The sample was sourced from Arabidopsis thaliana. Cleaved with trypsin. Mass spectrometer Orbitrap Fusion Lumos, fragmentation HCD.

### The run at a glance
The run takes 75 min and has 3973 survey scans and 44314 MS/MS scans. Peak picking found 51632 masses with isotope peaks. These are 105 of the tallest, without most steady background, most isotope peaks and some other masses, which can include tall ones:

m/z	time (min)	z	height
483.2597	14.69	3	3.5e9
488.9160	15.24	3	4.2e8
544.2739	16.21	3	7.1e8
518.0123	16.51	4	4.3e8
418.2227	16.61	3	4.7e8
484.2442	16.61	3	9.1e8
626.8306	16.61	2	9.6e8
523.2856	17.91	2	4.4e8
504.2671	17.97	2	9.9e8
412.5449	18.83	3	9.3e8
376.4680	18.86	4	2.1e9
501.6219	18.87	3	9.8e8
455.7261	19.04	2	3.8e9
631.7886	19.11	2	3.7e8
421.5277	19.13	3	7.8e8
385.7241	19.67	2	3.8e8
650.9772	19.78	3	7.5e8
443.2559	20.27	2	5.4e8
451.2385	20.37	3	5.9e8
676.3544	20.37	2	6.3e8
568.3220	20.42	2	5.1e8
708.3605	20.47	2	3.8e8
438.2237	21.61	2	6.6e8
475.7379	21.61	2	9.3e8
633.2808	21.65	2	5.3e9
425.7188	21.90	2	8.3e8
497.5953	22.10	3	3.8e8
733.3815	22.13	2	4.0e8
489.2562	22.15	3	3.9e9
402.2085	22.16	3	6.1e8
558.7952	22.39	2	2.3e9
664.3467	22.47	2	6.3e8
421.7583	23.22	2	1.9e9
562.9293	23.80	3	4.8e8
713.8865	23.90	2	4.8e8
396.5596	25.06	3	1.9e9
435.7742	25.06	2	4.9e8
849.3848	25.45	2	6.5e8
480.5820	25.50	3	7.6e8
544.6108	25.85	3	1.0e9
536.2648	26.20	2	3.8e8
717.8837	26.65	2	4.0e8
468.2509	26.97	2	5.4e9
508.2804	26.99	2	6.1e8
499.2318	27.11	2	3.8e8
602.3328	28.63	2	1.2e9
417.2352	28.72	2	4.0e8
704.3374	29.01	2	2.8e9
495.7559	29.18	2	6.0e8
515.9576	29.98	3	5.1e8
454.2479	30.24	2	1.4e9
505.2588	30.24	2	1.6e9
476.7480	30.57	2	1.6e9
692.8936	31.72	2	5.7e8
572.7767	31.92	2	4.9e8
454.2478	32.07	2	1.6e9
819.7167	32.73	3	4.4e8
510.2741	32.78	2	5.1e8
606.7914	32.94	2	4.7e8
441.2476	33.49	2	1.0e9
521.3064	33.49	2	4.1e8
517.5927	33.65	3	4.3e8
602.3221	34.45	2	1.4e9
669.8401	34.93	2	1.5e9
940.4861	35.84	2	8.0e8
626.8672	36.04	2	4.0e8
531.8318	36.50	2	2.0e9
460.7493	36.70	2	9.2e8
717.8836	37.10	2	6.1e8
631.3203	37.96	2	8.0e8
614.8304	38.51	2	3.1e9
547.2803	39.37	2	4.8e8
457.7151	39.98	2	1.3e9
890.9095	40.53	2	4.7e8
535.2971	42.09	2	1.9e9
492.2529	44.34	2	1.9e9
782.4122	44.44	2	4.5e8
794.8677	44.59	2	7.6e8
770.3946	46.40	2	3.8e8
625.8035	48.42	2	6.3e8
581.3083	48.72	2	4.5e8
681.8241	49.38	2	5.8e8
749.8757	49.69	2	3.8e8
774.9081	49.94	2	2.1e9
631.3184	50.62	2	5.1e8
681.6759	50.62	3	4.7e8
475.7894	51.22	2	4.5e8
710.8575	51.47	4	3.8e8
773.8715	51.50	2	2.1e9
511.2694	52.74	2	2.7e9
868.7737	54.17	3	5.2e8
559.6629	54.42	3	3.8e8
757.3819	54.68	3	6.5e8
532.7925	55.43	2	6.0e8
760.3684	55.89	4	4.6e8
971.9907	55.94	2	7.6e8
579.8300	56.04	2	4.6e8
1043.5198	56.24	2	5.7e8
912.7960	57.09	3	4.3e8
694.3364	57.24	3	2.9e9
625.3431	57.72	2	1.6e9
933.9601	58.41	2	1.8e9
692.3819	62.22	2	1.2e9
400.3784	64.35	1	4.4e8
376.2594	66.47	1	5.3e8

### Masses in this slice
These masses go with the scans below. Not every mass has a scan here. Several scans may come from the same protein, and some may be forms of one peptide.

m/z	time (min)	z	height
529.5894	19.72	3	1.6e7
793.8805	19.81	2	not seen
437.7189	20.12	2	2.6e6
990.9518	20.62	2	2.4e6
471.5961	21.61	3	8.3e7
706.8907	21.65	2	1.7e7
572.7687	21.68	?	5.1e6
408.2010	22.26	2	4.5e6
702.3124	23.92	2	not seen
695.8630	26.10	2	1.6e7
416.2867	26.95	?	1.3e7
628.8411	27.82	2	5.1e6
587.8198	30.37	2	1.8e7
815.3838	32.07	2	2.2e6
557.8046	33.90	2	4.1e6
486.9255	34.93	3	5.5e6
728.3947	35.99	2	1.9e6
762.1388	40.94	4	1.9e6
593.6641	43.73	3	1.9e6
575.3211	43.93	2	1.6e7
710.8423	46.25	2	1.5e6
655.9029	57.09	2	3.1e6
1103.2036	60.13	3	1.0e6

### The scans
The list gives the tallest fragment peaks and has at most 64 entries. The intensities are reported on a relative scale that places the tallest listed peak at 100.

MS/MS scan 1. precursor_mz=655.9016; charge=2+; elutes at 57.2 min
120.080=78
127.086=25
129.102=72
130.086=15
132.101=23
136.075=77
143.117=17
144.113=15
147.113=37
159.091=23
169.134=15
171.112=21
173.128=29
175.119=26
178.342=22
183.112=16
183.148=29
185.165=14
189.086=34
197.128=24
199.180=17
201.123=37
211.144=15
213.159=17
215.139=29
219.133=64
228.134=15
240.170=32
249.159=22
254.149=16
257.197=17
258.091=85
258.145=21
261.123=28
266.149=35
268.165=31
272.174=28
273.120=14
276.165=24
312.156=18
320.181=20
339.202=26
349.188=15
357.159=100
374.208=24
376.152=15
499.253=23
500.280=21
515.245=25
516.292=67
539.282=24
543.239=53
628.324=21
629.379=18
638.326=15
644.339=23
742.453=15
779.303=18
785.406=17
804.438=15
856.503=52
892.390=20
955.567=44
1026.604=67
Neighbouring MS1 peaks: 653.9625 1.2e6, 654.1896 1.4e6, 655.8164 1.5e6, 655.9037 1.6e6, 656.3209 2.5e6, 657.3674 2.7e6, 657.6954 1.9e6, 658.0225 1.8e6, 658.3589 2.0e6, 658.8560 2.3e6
Peptide: unidentified

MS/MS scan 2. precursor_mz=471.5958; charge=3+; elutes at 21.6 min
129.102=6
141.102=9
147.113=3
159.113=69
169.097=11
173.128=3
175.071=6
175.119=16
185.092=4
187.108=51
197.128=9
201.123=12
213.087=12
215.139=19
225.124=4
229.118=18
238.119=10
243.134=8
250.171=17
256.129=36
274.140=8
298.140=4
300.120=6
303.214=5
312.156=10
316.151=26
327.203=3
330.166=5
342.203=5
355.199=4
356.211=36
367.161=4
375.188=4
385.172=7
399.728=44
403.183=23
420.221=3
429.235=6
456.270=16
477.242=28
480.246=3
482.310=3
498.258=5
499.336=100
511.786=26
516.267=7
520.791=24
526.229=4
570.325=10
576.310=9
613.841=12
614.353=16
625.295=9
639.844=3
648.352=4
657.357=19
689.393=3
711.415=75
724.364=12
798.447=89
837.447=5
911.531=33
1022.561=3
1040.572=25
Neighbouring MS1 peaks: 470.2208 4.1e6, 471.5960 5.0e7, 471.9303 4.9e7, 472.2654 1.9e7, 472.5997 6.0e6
Peptide: VSSVEISPDPVKR, confident, 99%
Fragment assignments: [(499.336, "y4"), (798.447, "y7"), (711.415, "y6"), (159.113, "a2"), (187.108, "b2"), (399.728, "y7++"), (256.129, "b3-H2O"), (356.211, "y6++"), (911.531, "y8"), (316.151, "internal-SVE"), (511.786, "y9-H2O++"), (1040.572, "y9"), (520.791, "y9++"), (403.183, "internal-SSVE"), (657.357, "y12++"), (215.139, "internal-EI-CO"), (229.118, "internal-VE"), (250.171, "y4++"), (175.119, "y1"), (456.270, "y8++"), (613.841, "y11++"), (201.123, "internal-IS"), (213.087, "internal-PD"), (169.097, "b2-H2O"), (570.325, "y10++"), (312.156, "internal-DPV"), (197.128, "internal-PV"), (274.140, "b3"), (243.134, "internal-EI"), (429.235, "internal-SVEI"), (300.120, "internal-SPD"), (303.214, "y2"), (342.203, "internal-VEI"), (330.166, "internal-EIS"), (298.140, "internal-SVE-H2O"), (225.124, "internal-EI-H2O"), (185.092, "internal-SP"), (355.199, "b4-H2O"), (648.352, "y12-H2O++"), (1022.561, "y9-H2O"), (173.128, "internal-IS-CO"), (482.310, "y4-NH3")]
Probably mixed in: SSVHDVVLVGGSTR/3 at m/z 471.59, with b2 175.071, y4 420.221, y5 477.242, b5 526.229, y6 576.310, b6 625.295, y7 689.393, b7 724.364, b8 837.447

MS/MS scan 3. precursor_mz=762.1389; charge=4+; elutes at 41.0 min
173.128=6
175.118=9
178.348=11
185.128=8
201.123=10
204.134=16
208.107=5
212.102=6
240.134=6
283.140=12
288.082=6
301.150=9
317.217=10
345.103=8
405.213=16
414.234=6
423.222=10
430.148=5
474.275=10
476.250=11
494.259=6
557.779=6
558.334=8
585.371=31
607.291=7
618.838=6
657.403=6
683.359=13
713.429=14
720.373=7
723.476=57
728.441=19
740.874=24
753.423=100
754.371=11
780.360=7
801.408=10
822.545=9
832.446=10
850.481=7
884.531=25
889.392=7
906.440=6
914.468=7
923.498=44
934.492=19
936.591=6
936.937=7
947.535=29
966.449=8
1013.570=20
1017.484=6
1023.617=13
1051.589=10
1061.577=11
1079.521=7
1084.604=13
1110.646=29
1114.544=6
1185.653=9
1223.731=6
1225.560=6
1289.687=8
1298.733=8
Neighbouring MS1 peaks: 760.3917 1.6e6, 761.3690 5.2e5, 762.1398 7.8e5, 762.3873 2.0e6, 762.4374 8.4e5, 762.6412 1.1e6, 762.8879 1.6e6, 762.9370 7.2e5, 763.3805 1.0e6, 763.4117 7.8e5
Peptide: SSLKEDNDKTTYGAFVDINPHQPLSLR, fairly confident, 90%
Fragment assignments: [(585.371, "y5"), (947.535, "y8"), (713.429, "y6"), (1061.577, "y9"), (474.275, "y8++"), (832.446, "y15++"), (175.118, "y1"), (1289.687, "y11"), (850.481, "y7"), (889.392, "b8"), (1017.484, "b9")]
Probably mixed in: AASALSSNVPPVVLAK/2 at m/z 762.44, with b4 301.150, b5 414.234, y7 723.476, b9 801.408, y8 822.545, y10 1023.617, y11 1110.646, y12 1223.731

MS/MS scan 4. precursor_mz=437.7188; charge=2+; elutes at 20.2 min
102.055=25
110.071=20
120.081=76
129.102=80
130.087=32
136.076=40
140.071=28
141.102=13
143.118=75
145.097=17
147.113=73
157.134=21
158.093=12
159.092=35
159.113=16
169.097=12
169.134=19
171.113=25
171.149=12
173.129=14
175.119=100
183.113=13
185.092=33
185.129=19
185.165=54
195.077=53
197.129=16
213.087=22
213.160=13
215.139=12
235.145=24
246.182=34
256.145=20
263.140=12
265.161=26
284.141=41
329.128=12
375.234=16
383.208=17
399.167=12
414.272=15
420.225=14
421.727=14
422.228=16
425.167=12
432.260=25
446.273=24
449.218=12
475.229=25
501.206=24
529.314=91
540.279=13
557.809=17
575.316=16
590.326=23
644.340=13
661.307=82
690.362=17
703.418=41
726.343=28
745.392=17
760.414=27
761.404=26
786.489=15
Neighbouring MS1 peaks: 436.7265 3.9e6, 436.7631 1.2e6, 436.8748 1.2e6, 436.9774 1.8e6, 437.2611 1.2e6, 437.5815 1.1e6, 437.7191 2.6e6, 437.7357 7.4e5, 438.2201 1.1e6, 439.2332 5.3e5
Peptide: ETDPWVK, confident, 99%
Fragment assignments: [(529.314, "y4"), (129.102, "y1-H2O"), (147.113, "y1"), (159.092, "Imm-W"), (246.182, "y2"), (130.087, "y1-NH3"), (265.161, "y4++"), (432.260, "y3"), (102.055, "a1"), (213.087, "b2-H2O"), (745.392, "y6"), (383.208, "internal-PWV"), (644.340, "y5"), (425.167, "b4-H2O"), (399.167, "internal-DPW")]

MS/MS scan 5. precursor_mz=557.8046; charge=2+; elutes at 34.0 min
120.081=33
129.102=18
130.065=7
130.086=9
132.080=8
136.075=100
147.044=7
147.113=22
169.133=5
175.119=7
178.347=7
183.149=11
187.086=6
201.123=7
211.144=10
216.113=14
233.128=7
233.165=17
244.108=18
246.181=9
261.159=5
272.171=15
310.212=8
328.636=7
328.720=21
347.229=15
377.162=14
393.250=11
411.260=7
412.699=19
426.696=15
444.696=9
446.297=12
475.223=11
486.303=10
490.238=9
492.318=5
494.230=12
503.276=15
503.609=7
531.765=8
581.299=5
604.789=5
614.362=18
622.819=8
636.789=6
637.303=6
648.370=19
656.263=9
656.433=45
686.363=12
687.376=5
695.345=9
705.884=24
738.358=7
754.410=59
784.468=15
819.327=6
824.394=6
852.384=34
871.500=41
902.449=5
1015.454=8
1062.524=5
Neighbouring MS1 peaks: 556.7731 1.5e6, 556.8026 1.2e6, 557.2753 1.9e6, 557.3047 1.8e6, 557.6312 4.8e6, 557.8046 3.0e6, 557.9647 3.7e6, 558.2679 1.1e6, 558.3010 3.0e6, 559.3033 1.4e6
Peptide: GWSGIQTIPR, confident, 99%
Fragment assignments: [(871.500, "y8"), (614.362, "y5"), (244.108, "b2"), (272.171, "y2"), (784.468, "y7"), (216.113, "a2"), (486.303, "y4"), (175.119, "y1")]
Probably mixed in: YPDDRDGPVPIVTVK/3 at m/z 557.63, with y1 147.113, y2 246.181, y3 347.229, y4 446.297, y6 656.433, b7 819.327, b9 1015.454

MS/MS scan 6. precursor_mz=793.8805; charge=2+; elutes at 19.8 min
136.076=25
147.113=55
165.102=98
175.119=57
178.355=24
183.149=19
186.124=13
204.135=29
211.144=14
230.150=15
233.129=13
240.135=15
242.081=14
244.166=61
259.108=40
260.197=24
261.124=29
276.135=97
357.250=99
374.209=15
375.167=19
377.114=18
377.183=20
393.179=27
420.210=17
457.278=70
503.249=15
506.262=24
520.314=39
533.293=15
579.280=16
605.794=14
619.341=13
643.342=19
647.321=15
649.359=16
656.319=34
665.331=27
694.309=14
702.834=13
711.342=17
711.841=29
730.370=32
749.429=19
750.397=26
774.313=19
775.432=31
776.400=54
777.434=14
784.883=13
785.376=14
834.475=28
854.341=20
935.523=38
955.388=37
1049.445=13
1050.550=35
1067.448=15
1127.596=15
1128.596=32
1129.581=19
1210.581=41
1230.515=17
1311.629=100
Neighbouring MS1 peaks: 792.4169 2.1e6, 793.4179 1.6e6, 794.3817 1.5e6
Peptide: FQTC(+57.02)DTGKEYPLK, confident, 99%
Fragment assignments: [(1311.629, "y11"), (357.250, "y3"), (276.135, "b2"), (147.113, "y1"), (1210.581, "y10"), (259.108, "b2-NH3"), (520.314, "y4"), (935.523, "y8"), (1050.550, "y9"), (656.319, "y11++"), (711.841, "y12-NH3++"), (261.124, "internal-YP"), (834.475, "y7"), (136.076, "Imm-Y"), (260.197, "y2"), (377.183, "b3"), (183.149, "internal-PL-CO"), (377.114, "internal-TC(+57.02)D"), (711.342, "y12-H2O++"), (1230.515, "b10"), (649.359, "y5"), (503.249, "internal-EYPL"), (1067.448, "b9"), (374.209, "internal-YPL"), (211.144, "internal-PL"), (605.794, "y10++"), (785.376, "p-NH3++"), (1049.445, "b9-H2O"), (233.129, "internal-YP-CO"), (186.124, "internal-GK"), (784.883, "p-H2O++")]

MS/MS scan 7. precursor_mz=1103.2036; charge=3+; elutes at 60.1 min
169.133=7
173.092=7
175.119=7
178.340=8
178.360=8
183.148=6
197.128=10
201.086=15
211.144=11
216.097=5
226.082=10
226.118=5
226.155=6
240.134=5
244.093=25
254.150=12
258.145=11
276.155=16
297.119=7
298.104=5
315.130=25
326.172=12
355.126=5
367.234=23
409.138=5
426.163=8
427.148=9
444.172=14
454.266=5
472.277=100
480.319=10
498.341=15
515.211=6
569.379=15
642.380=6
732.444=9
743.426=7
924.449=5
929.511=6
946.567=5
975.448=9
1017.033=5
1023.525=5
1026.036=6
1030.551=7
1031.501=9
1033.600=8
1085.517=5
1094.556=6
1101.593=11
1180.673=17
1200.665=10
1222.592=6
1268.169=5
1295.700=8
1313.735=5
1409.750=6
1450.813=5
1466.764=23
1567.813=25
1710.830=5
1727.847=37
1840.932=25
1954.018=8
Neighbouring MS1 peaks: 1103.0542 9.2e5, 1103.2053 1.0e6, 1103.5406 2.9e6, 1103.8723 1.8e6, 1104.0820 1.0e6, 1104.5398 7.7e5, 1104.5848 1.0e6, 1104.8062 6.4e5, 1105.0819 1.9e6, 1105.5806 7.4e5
Peptide: AENEAEEGGPTVTESDIQHIVATWTGIPVEK, confident, 99%
Fragment assignments: [(472.277, "y4"), (244.093, "internal-EGG"), (315.130, "b3"), (367.234, "internal-GIPV"), (276.155, "y2"), (201.086, "b2"), (444.172, "b4"), (326.172, "internal-PVE"), (258.145, "y2-H2O"), (1101.593, "y10"), (1200.665, "y11"), (226.082, "internal-EGG-H2O"), (427.148, "b4-NH3"), (426.163, "b4-H2O"), (1030.551, "y9"), (297.119, "b3-H2O"), (173.092, "a2"), (743.426, "y7"), (642.380, "y6"), (515.211, "b5"), (929.511, "y8"), (1268.169, "y24++"), (454.266, "y4-H2O"), (1313.735, "y12"), (1450.813, "y13"), (298.104, "b3-NH3")]

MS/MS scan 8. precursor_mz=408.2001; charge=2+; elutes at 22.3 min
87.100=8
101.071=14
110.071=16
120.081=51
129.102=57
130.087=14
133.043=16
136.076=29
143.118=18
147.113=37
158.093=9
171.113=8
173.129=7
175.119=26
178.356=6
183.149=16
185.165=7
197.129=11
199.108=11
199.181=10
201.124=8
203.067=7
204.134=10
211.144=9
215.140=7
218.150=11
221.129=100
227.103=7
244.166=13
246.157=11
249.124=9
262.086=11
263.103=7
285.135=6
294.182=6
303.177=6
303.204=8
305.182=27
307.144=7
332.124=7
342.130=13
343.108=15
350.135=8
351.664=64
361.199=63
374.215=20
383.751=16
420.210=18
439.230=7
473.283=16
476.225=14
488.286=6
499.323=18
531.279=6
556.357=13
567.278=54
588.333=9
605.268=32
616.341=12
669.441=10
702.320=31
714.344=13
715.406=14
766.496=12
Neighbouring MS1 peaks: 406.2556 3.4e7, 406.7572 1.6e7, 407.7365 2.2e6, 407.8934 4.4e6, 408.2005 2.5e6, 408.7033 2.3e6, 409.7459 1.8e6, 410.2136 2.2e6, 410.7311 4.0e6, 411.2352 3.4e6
Peptide: TFFDSAK, confident, 99%
Fragment assignments: [(221.129, "a2"), (129.102, "y1-H2O"), (567.278, "y5"), (120.081, "Imm-F"), (147.113, "y1"), (305.182, "y3"), (420.210, "y4"), (130.087, "y1-NH3"), (714.344, "y6"), (218.150, "y2"), (249.124, "b2"), (350.135, "internal-FDS"), (201.124, "y2-NH3"), (332.124, "internal-FDS-H2O")]

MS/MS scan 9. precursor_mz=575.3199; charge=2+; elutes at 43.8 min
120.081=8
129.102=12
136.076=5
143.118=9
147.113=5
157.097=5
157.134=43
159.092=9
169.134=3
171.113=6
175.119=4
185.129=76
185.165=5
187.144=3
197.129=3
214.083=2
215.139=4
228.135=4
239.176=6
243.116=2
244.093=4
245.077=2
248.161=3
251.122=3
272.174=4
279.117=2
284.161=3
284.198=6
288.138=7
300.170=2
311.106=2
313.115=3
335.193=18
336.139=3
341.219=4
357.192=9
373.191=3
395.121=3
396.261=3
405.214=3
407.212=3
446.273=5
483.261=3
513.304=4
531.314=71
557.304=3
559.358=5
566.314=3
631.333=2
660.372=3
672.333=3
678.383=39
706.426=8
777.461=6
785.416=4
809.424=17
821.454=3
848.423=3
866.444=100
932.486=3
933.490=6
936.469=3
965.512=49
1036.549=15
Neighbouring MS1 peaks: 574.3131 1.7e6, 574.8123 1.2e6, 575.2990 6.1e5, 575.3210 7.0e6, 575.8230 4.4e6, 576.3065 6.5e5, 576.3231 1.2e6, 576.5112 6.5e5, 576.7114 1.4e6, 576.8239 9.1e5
Peptide: LAVGMFPVSTK, confident, 99%
Fragment assignments: [(866.444, "y8"), (185.129, "b2"), (531.314, "y5"), (965.512, "y9"), (157.134, "a2"), (678.383, "y6"), (335.193, "y3"), (809.424, "y7"), (1036.549, "y10"), (129.102, "y1-H2O"), (143.118, "internal-AV-CO"), (120.081, "Imm-F"), (288.138, "internal-VGM"), (171.113, "internal-AV"), (284.198, "b3"), (147.113, "y1"), (157.097, "internal-VG"), (228.135, "internal-AVG"), (341.219, "b4"), (513.304, "y5-H2O"), (660.372, "y6-H2O"), (284.161, "internal-PVS"), (248.161, "y2"), (197.129, "internal-PV"), (483.261, "y9++"), (169.134, "internal-PV-CO"), (566.314, "p-H2O++"), (405.214, "y7++"), (336.139, "internal-GMF"), (251.122, "internal-MF-CO"), (279.117, "internal-MF")]

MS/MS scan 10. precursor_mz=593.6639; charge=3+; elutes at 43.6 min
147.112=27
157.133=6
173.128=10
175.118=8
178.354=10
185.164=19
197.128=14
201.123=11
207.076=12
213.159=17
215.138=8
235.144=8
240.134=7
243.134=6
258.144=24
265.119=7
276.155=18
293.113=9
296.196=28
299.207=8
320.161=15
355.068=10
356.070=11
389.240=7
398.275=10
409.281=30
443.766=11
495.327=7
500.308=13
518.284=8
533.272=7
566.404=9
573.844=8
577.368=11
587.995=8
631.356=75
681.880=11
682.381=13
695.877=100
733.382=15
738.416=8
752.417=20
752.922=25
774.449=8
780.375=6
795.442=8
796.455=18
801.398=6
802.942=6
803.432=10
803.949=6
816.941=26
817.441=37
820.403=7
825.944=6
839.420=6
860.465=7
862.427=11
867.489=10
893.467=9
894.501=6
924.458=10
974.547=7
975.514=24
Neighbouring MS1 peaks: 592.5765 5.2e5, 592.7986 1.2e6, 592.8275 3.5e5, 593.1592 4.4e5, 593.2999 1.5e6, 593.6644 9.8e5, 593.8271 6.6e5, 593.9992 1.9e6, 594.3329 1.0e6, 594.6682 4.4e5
Peptide: RRPYTLVLFDEIEK, confident, 99%
Fragment assignments: [(695.877, "b11++"), (631.356, "b10++"), (817.441, "b13++ isotope"), (147.112, "y1"), (816.941, "b13++"), (752.922, "b12++ isotope"), (258.144, "y2-H2O"), (752.417, "b12++"), (185.164, "internal-LV-CO"), (276.155, "y2"), (213.159, "internal-LV"), (197.128, "internal-TL-H2O"), (500.308, "b8++"), (443.766, "b7++"), (803.432, "y13-NH3++"), (893.467, "y7"), (587.995, "p-NH3+++"), (573.844, "b9++"), (518.284, "y4"), (215.138, "internal-TL"), (389.240, "y3"), (265.119, "internal-YT"), (243.134, "internal-EI"), (780.375, "y6"), (802.942, "y13-H2O++")]

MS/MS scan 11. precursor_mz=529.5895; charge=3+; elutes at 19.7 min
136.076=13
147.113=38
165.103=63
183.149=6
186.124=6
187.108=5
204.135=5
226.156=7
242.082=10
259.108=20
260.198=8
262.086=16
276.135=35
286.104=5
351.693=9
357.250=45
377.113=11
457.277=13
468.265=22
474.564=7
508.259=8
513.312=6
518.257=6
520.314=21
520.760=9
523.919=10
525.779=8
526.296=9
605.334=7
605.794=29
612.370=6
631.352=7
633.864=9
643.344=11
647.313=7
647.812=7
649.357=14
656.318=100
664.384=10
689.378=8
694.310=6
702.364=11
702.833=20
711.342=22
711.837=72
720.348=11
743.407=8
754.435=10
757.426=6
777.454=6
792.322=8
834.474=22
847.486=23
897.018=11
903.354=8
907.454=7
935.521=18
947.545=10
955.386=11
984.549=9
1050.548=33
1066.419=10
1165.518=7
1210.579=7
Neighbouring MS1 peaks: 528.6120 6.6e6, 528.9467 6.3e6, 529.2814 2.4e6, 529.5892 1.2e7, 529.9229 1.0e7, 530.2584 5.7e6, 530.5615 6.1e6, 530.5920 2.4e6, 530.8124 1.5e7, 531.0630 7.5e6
Same neutral mass as scan 6, at another charge and at about the same time. The peaks in common include scan 6's y4, y5, y7, y8, y9, y10, y10++ and y11++.
Peptide: FQTC(+57.02)DTGKEYPLK, confident, 99%
Fragment assignments: [(656.318, "y11++"), (711.837, "y12-NH3++"), (357.250, "y3"), (147.113, "y1"), (276.135, "b2"), (1050.548, "y9"), (605.794, "y10++"), (834.474, "y7"), (711.342, "y12-H2O++"), (468.265, "y8++"), (520.314, "y4"), (259.108, "b2-NH3"), (935.521, "y8"), (262.086, "internal-TC(+57.02)"), (649.357, "y5"), (136.076, "Imm-Y"), (377.113, "internal-TC(+57.02)D"), (720.348, "y12++"), (523.919, "p-NH3+++"), (260.198, "y2"), (525.779, "y9++"), (647.812, "y11-H2O++ isotope"), (647.313, "y11-H2O++"), (1210.579, "y10"), (631.352, "y5-H2O"), (186.124, "internal-GK"), (777.454, "y6")]

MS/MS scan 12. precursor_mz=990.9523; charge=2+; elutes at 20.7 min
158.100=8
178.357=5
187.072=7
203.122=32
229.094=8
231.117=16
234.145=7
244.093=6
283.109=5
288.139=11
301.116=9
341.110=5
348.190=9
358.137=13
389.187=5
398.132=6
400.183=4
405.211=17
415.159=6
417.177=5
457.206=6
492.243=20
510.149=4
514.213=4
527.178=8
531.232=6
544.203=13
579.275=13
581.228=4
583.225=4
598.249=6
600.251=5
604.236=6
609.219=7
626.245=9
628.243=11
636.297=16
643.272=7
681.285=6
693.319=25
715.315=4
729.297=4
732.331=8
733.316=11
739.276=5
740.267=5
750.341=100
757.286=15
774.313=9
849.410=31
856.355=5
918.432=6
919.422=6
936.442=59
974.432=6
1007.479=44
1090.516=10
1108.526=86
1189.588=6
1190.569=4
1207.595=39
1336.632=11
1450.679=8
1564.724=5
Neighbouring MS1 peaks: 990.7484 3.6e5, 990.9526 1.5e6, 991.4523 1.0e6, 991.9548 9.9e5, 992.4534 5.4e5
Peptide: MVGENNEVTASVGGGSSGNSK, confident, 99%
Fragment assignments: [(750.341, "y9"), (1108.526, "y13"), (936.442, "y11"), (1007.479, "y12"), (1207.595, "y14"), (203.122, "a2"), (849.410, "y10"), (693.319, "y8"), (492.243, "y5"), (405.211, "y4"), (636.297, "y7"), (231.117, "b2"), (757.286, "b7-NH3"), (358.137, "internal-ENN"), (579.275, "y6"), (1336.632, "y15"), (628.243, "b6-NH3"), (733.316, "y9-NH3"), (288.139, "b3"), (1090.516, "y13-H2O"), (301.116, "internal-GEN"), (774.313, "b7"), (348.190, "y3"), (732.331, "y9-H2O"), (1450.679, "y16"), (229.094, "internal-NN"), (187.072, "internal-GE"), (234.145, "y2"), (918.432, "y11-H2O"), (919.422, "y11-NH3"), (244.093, "internal-EN"), (457.206, "internal-NNEV"), (415.159, "internal-GENN"), (1189.588, "y14-H2O"), (974.432, "b9"), (1564.724, "y17"), (856.355, "b8-NH3"), (400.183, "internal-VGEN"), (1190.569, "y14-NH3")]

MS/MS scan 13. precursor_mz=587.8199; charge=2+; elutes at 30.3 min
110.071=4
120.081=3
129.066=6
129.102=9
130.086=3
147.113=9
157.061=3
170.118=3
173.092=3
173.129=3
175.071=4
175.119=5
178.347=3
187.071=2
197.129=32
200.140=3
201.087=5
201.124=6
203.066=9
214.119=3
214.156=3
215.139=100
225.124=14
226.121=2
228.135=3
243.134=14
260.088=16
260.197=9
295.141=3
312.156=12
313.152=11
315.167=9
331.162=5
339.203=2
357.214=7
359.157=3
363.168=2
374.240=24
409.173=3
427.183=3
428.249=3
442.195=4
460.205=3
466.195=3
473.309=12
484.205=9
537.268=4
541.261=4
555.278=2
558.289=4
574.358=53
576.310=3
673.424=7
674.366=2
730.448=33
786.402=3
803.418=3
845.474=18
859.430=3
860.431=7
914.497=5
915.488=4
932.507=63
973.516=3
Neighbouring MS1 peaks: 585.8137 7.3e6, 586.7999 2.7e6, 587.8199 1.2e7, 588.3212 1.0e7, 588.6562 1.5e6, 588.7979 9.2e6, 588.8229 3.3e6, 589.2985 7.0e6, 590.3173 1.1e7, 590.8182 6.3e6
Peptide: EISDGVTVNLK, confident, 99%
Fragment assignments: [(215.139, "a2"), (932.507, "y9"), (574.358, "y5"), (730.448, "y7"), (374.240, "y3"), (845.474, "y8"), (260.088, "internal-SDG"), (225.124, "b2-H2O"), (243.134, "b2"), (312.156, "b3-H2O"), (473.309, "y4"), (315.167, "internal-TVN"), (147.113, "y1"), (129.102, "y1-H2O"), (484.205, "b5-H2O"), (203.066, "internal-SD"), (260.197, "y2"), (357.214, "y3-NH3"), (673.424, "y6"), (201.124, "internal-IS"), (914.497, "y9-H2O"), (175.071, "internal-SD-CO"), (915.488, "y9-NH3"), (427.183, "b4-H2O"), (214.119, "internal-VN"), (359.157, "internal-SDGV"), (228.135, "internal-NL"), (428.249, "internal-TVNL"), (130.086, "y1-NH3"), (200.140, "internal-NL-CO"), (173.129, "internal-IS-CO")]

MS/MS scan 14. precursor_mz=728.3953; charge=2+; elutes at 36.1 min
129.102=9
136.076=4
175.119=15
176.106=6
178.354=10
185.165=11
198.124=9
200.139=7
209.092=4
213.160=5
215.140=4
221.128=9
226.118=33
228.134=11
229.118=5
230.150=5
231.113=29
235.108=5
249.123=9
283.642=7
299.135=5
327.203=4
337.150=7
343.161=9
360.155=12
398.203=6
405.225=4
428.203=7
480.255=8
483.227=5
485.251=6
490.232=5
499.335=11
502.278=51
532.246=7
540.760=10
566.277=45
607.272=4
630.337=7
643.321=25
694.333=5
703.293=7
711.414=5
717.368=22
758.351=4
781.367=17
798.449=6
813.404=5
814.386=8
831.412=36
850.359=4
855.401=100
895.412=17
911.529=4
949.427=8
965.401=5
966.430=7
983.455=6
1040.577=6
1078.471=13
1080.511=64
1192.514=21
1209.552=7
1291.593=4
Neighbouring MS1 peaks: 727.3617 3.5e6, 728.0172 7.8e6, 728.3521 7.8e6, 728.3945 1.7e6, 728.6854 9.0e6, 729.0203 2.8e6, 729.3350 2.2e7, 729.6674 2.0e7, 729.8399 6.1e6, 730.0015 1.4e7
Peptide: (+43.01)-VSSVEISPDPVKR, doubtful, 35%
Fragment assignments: [(175.119, "y1"), (499.335, "y4"), (1040.577, "y9"), (798.449, "y7"), (398.203, "b4-H2O"), (299.135, "b3-H2O"), (711.414, "y6"), (911.529, "y8")]

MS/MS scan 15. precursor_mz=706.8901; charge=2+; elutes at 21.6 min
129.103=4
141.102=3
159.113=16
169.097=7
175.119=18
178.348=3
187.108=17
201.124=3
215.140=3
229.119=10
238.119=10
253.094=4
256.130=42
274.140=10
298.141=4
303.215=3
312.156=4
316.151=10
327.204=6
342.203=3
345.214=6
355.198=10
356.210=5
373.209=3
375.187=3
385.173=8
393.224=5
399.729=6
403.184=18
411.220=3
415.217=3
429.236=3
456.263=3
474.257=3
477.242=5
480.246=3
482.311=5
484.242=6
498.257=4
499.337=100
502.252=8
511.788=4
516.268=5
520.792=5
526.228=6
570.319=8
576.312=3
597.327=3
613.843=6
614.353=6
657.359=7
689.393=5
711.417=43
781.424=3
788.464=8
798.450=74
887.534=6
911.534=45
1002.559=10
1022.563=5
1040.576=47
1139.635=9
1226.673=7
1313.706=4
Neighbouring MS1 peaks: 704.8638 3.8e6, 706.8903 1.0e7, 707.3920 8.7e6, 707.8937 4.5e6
Same neutral mass as scan 2, in a different charge state and at about the same time. Recurring here: that scan's y6++, y7, y7++, y8, y9, y9++, y11++ and y12++.
Peptide: VSSVEISPDPVKR, confident, 99%
Fragment assignments: [(499.337, "y4"), (798.450, "y7"), (1040.576, "y9"), (911.534, "y8"), (711.417, "y6"), (256.130, "b3-H2O"), (403.184, "internal-SSVE"), (175.119, "y1"), (187.108, "b2"), (159.113, "a2"), (274.140, "b3"), (355.198, "b4-H2O"), (229.119, "internal-VE"), (316.151, "internal-SVE"), (1139.635, "y10"), (502.252, "b5"), (1226.673, "y11"), (657.359, "y12++"), (169.097, "b2-H2O"), (484.242, "b5-H2O"), (345.214, "a4"), (613.843, "y11++"), (399.729, "y7++"), (520.792, "y9++"), (1022.563, "y9-H2O"), (356.210, "y6++"), (482.311, "y4-NH3"), (298.141, "internal-SVE-H2O"), (1313.706, "y12"), (511.788, "y9-H2O++"), (312.156, "internal-DPV"), (474.257, "a5"), (373.209, "b4"), (201.124, "internal-IS"), (597.327, "b6-H2O"), (429.236, "internal-SVEI"), (342.203, "internal-VEI"), (303.215, "y2")]
Probably mixed in: SSVHDVVLVGGSTR/2 at m/z 706.88, with y5 477.242, b5 526.228, y6 576.312, y7 689.393, y8 788.464, y9 887.534, y10 1002.559

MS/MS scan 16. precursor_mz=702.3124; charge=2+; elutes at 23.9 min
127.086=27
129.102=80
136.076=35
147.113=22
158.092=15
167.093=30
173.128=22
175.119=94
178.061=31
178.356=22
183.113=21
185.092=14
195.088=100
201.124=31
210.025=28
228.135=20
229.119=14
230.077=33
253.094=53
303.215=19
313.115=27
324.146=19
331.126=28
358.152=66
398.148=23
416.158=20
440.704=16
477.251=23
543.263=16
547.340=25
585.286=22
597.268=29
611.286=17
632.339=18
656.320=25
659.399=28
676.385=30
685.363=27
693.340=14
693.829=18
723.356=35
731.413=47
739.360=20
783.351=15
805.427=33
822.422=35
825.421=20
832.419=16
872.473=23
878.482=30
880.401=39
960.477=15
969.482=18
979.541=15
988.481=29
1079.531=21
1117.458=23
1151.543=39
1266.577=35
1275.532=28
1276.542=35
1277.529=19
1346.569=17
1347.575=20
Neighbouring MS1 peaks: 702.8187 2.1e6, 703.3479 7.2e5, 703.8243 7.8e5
Peptide: HDYYTIGTYDR, confident, 99%
Fragment assignments: [(175.119, "y1"), (253.094, "b2"), (1151.543, "y9"), (1266.577, "y10"), (136.076, "Imm-Y"), (988.481, "y8"), (398.148, "b3-H2O"), (825.421, "y7"), (416.158, "b3"), (611.286, "y5"), (158.092, "y1-NH3")]

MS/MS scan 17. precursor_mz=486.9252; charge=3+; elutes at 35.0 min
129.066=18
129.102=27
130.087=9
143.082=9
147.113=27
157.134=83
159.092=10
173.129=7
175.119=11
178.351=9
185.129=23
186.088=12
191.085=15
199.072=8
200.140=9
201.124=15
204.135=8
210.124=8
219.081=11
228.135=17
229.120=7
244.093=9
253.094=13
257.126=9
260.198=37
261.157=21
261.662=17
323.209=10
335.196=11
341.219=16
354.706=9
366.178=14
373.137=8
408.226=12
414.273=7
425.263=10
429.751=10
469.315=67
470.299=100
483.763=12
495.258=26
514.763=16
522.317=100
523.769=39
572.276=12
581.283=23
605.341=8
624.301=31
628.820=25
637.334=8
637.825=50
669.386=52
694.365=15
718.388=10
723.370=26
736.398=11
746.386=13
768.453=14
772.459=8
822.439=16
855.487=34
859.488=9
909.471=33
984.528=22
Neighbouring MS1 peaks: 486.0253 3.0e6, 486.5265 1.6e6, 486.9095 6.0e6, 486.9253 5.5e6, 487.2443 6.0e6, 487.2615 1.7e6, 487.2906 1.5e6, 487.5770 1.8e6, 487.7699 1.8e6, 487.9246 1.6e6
Peptide: ALIDHSVVESFGGK, confident, 99%
Fragment assignments: [(157.134, "a2"), (637.825, "y12++"), (523.769, "y10++"), (909.471, "y9"), (624.301, "y6"), (129.102, "y1-H2O"), (147.113, "y1"), (495.258, "y5"), (723.370, "y7"), (628.820, "y12-H2O++"), (185.129, "b2"), (581.283, "y11++"), (261.157, "y3"), (822.439, "y8"), (514.763, "y10-H2O++"), (694.365, "y13++"), (366.178, "internal-IDH"), (408.226, "y4"), (572.276, "y11-H2O++"), (736.398, "b7"), (718.388, "b7-H2O"), (130.087, "y1-NH3"), (637.334, "b6"), (204.135, "y2")]
Probably mixed in: AGQSMESVFPHLR/3 at m/z 486.91, with b2 129.066, y1 175.119, b3 257.126, y3 425.263, y4 522.317, y5 669.386, y6 768.453, y7 855.487, y8 984.528

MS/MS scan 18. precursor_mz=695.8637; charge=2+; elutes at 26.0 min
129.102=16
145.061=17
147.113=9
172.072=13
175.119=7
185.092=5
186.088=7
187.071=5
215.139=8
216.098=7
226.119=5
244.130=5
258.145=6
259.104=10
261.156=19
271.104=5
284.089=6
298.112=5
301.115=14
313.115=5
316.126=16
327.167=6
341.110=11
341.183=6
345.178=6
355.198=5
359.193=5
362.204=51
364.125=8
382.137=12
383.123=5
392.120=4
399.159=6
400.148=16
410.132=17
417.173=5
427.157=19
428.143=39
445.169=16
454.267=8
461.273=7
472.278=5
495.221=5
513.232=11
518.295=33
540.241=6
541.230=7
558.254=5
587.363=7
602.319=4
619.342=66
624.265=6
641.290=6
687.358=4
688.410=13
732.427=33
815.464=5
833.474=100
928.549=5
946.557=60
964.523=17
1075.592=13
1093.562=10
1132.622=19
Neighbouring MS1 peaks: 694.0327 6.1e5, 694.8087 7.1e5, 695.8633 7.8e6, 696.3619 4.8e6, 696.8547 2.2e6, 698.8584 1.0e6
Peptide: SGNGEITITGVTNK, confident, 99%
Fragment assignments: [(833.474, "y8"), (619.342, "y6"), (946.557, "y9"), (362.204, "y3"), (428.143, "b5-NH3"), (518.295, "y5"), (732.427, "y7"), (261.156, "y2"), (1132.622, "y11"), (427.157, "b5-H2O"), (145.061, "b2"), (129.102, "y1-H2O"), (445.169, "b5"), (316.126, "b4"), (301.115, "internal-NGE"), (1075.592, "y10"), (172.072, "internal-GN"), (259.104, "b3"), (147.113, "y1"), (215.139, "internal-IT"), (216.098, "internal-TN"), (541.230, "b6-NH3"), (461.273, "y4"), (345.178, "y3-NH3"), (641.290, "b7-H2O"), (540.241, "b6-H2O"), (258.145, "internal-TGV"), (815.464, "y8-H2O"), (359.193, "internal-TGVT"), (298.112, "b4-H2O"), (928.549, "y9-H2O"), (417.173, "a5"), (244.130, "y2-NH3"), (187.071, "internal-GE"), (558.254, "b6"), (602.319, "y6-NH3")]

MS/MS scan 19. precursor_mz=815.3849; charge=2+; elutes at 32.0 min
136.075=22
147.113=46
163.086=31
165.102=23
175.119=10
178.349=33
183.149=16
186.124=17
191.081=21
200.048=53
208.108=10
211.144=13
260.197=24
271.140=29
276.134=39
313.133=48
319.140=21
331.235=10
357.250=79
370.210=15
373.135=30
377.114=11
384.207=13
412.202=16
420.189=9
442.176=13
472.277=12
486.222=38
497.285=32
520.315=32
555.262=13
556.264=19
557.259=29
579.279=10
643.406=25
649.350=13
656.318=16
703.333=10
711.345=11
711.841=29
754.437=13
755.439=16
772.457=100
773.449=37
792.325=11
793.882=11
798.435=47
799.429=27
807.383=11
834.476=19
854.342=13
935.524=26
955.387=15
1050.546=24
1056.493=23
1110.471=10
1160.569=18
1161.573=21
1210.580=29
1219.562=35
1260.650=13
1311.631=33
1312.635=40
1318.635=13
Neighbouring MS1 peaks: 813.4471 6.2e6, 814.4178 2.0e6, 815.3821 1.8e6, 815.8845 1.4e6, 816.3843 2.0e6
Against scan 11, this peptide measures about 43.01 Da heavier. Recurring here: that scan's y3, y4, y5, y7, y8, y9, y10 and y11++. Moved by the same mass: scan 11's b2 to 319.140.
Peptide: (+43.01)-FQTC(+57.02)DTGKEYPLK, fairly confident, 90%
Fragment assignments: [(357.250, "y3"), (147.113, "y1"), (1312.635, "y11 isotope"), (1311.631, "y11"), (520.315, "y4"), (163.086, "a1"), (711.841, "y12-NH3++"), (1210.580, "y10"), (935.524, "y8"), (260.197, "y2"), (1050.546, "y9"), (136.075, "Imm-Y"), (191.081, "b1"), (319.140, "b2"), (834.476, "y7"), (656.318, "y11++"), (649.350, "y5"), (377.114, "internal-TC(+57.02)D"), (711.345, "y12-H2O++"), (1110.471, "b9"), (420.189, "b3")]

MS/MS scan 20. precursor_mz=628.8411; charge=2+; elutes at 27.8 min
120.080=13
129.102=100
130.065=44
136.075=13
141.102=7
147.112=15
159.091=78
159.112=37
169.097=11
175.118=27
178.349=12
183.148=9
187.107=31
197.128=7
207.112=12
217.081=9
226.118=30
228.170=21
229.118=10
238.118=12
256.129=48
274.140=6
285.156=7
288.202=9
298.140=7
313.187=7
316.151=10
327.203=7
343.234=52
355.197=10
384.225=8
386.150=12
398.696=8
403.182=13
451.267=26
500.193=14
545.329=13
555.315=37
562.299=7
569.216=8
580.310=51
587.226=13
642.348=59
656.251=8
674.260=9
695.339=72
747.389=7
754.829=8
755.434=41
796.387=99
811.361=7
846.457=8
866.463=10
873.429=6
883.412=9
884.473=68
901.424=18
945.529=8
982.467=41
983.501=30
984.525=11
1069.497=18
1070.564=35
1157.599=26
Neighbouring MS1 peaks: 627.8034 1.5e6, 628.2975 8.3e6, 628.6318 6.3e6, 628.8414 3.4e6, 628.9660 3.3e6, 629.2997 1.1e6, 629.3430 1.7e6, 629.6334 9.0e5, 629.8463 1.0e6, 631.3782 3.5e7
Relative to scan 2, the neutral mass is about 156.10 Da lighter. The peaks in common include scan 2's b2 and b3. Moved by the same mass: that scan's y2 to 147.112 (y1 here), y4 to 343.234 (y3 here), y6 to 555.315 (y5 here), y7 to 642.348 (y6 here), y8 to 755.434 (y7 here).
Peptide: VSSVEISPDPVK, confident, 99%
Fragment assignments: [(129.102, "y1-H2O"), (884.473, "y8"), (642.348, "y6"), (343.234, "y3"), (256.129, "b3-H2O"), (755.434, "y7"), (159.112, "a2"), (555.315, "y5"), (1070.564, "y10"), (187.107, "b2"), (1157.599, "y11"), (147.112, "y1"), (403.182, "internal-SSVE"), (169.097, "b2-H2O"), (355.197, "b4-H2O"), (866.463, "y8-H2O"), (316.151, "internal-SVE"), (298.140, "internal-SVE-H2O"), (274.140, "b3")]
Probably mixed in: KVPQC(+57.02)NSSWTDEYIR/3 at m/z 628.30, with y1 175.118, b2 228.170, y2 288.202, y3 451.267, y4 580.310, y5 695.339, y6 796.387, b8 901.424, y7 982.467, y8 1069.497

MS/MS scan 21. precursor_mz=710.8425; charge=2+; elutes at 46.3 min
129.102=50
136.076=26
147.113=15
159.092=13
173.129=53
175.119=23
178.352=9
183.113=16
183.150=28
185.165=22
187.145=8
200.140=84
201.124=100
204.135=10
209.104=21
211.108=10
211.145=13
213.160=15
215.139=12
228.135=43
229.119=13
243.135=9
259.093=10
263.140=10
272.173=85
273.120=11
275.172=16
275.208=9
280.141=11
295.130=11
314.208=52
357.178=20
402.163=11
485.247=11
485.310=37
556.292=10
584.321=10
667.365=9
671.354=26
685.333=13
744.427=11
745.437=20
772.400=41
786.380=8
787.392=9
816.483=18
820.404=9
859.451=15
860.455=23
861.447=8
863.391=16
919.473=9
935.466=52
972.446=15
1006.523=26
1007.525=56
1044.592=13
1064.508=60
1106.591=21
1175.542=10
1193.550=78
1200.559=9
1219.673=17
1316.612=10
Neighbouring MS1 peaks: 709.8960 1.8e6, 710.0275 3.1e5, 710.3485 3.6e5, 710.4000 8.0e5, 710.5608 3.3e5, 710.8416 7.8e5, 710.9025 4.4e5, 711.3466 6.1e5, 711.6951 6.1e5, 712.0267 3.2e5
Peptide: NLEEYTSVYFR, confident, 99%
Fragment assignments: [(200.140, "a2"), (1193.550, "y9"), (1064.508, "y8"), (935.466, "y7"), (228.135, "b2"), (772.400, "y6"), (136.076, "Imm-Y"), (671.354, "y5"), (175.119, "y1"), (357.178, "b3"), (485.247, "y3"), (1175.542, "y9-H2O"), (211.108, "b2-NH3"), (584.321, "y4")]
Probably mixed in: TVLVFDSATPIAGK/2 at m/z 709.90, with y1 147.113, b2 201.124, y2 204.135, y3 275.172, b3 314.208, y5 485.310, y8 744.427, y9 859.451, y10 1006.523

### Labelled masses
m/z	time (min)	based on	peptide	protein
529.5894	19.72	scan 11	FQTC(+57.02)DTGKEYPLK	ROSY1
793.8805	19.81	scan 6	FQTC(+57.02)DTGKEYPLK	ROSY1
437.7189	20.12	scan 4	ETDPWVK	GSTU26
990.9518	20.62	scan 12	MVGENNEVTASVGGGSSGNSK	CLPC2
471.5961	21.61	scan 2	VSSVEISPDPVKR	ROSY1
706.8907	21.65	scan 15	VSSVEISPDPVKR	ROSY1
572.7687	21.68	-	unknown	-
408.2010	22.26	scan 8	TFFDSAK	CWINV1
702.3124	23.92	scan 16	HDYYTIGTYDR	CWINV1
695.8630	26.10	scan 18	SGNGEITITGVTNK	ROSY1
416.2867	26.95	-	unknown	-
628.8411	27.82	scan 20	VSSVEISPDPVK	ROSY1
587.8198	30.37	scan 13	EISDGVTVNLK	ROSY1
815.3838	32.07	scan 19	(+43.01)-FQTC(+57.02)DTGKEYPLK	ROSY1
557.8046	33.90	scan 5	GWSGIQTIPR	CWINV1
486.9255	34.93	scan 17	ALIDHSVVESFGGK	CWINV1
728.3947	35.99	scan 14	(+43.01)-VSSVEISPDPVKR (only a guess)	ROSY1, if the peptide is right
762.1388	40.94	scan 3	SSLKEDNDKTTYGAFVDINPHQPLSLR	CWINV1
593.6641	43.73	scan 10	RRPYTLVLFDEIEK	CLPC2
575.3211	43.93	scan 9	LAVGMFPVSTK	ROSY1
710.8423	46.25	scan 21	NLEEYTSVYFR	CWINV1
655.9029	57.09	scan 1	unknown	-
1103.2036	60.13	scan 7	AENEAEEGGPTVTESDIQHIVATWTGIPVEK	CLPC2

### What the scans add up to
- Scans 2, 6, 9, 11, 13, 15, 18, 19 and 20: 6 peptides of MD-2-related lipid-recognition protein ROSY1 (ROSY1, Q9AST8). These scans cover residues 27-88 of its 160 residues. Scan 14 may belong here too.
- Scans 3, 5, 8, 16, 17 and 21: 6 peptides of Beta-fructofuranosidase, insoluble isoenzyme CWINV1 (CWINV1, Q43866). These scans cover residues 286-296, 326-332, 354-363, 465-475 and 497-537 of its 584 residues.
- Scans 7, 10 and 12: 3 peptides of Chaperone protein ClpC2, chloroplastic (CLPC2, Q9SXJ7). These scans cover residues 254-274, 581-611 and 729-742 of its 952 residues.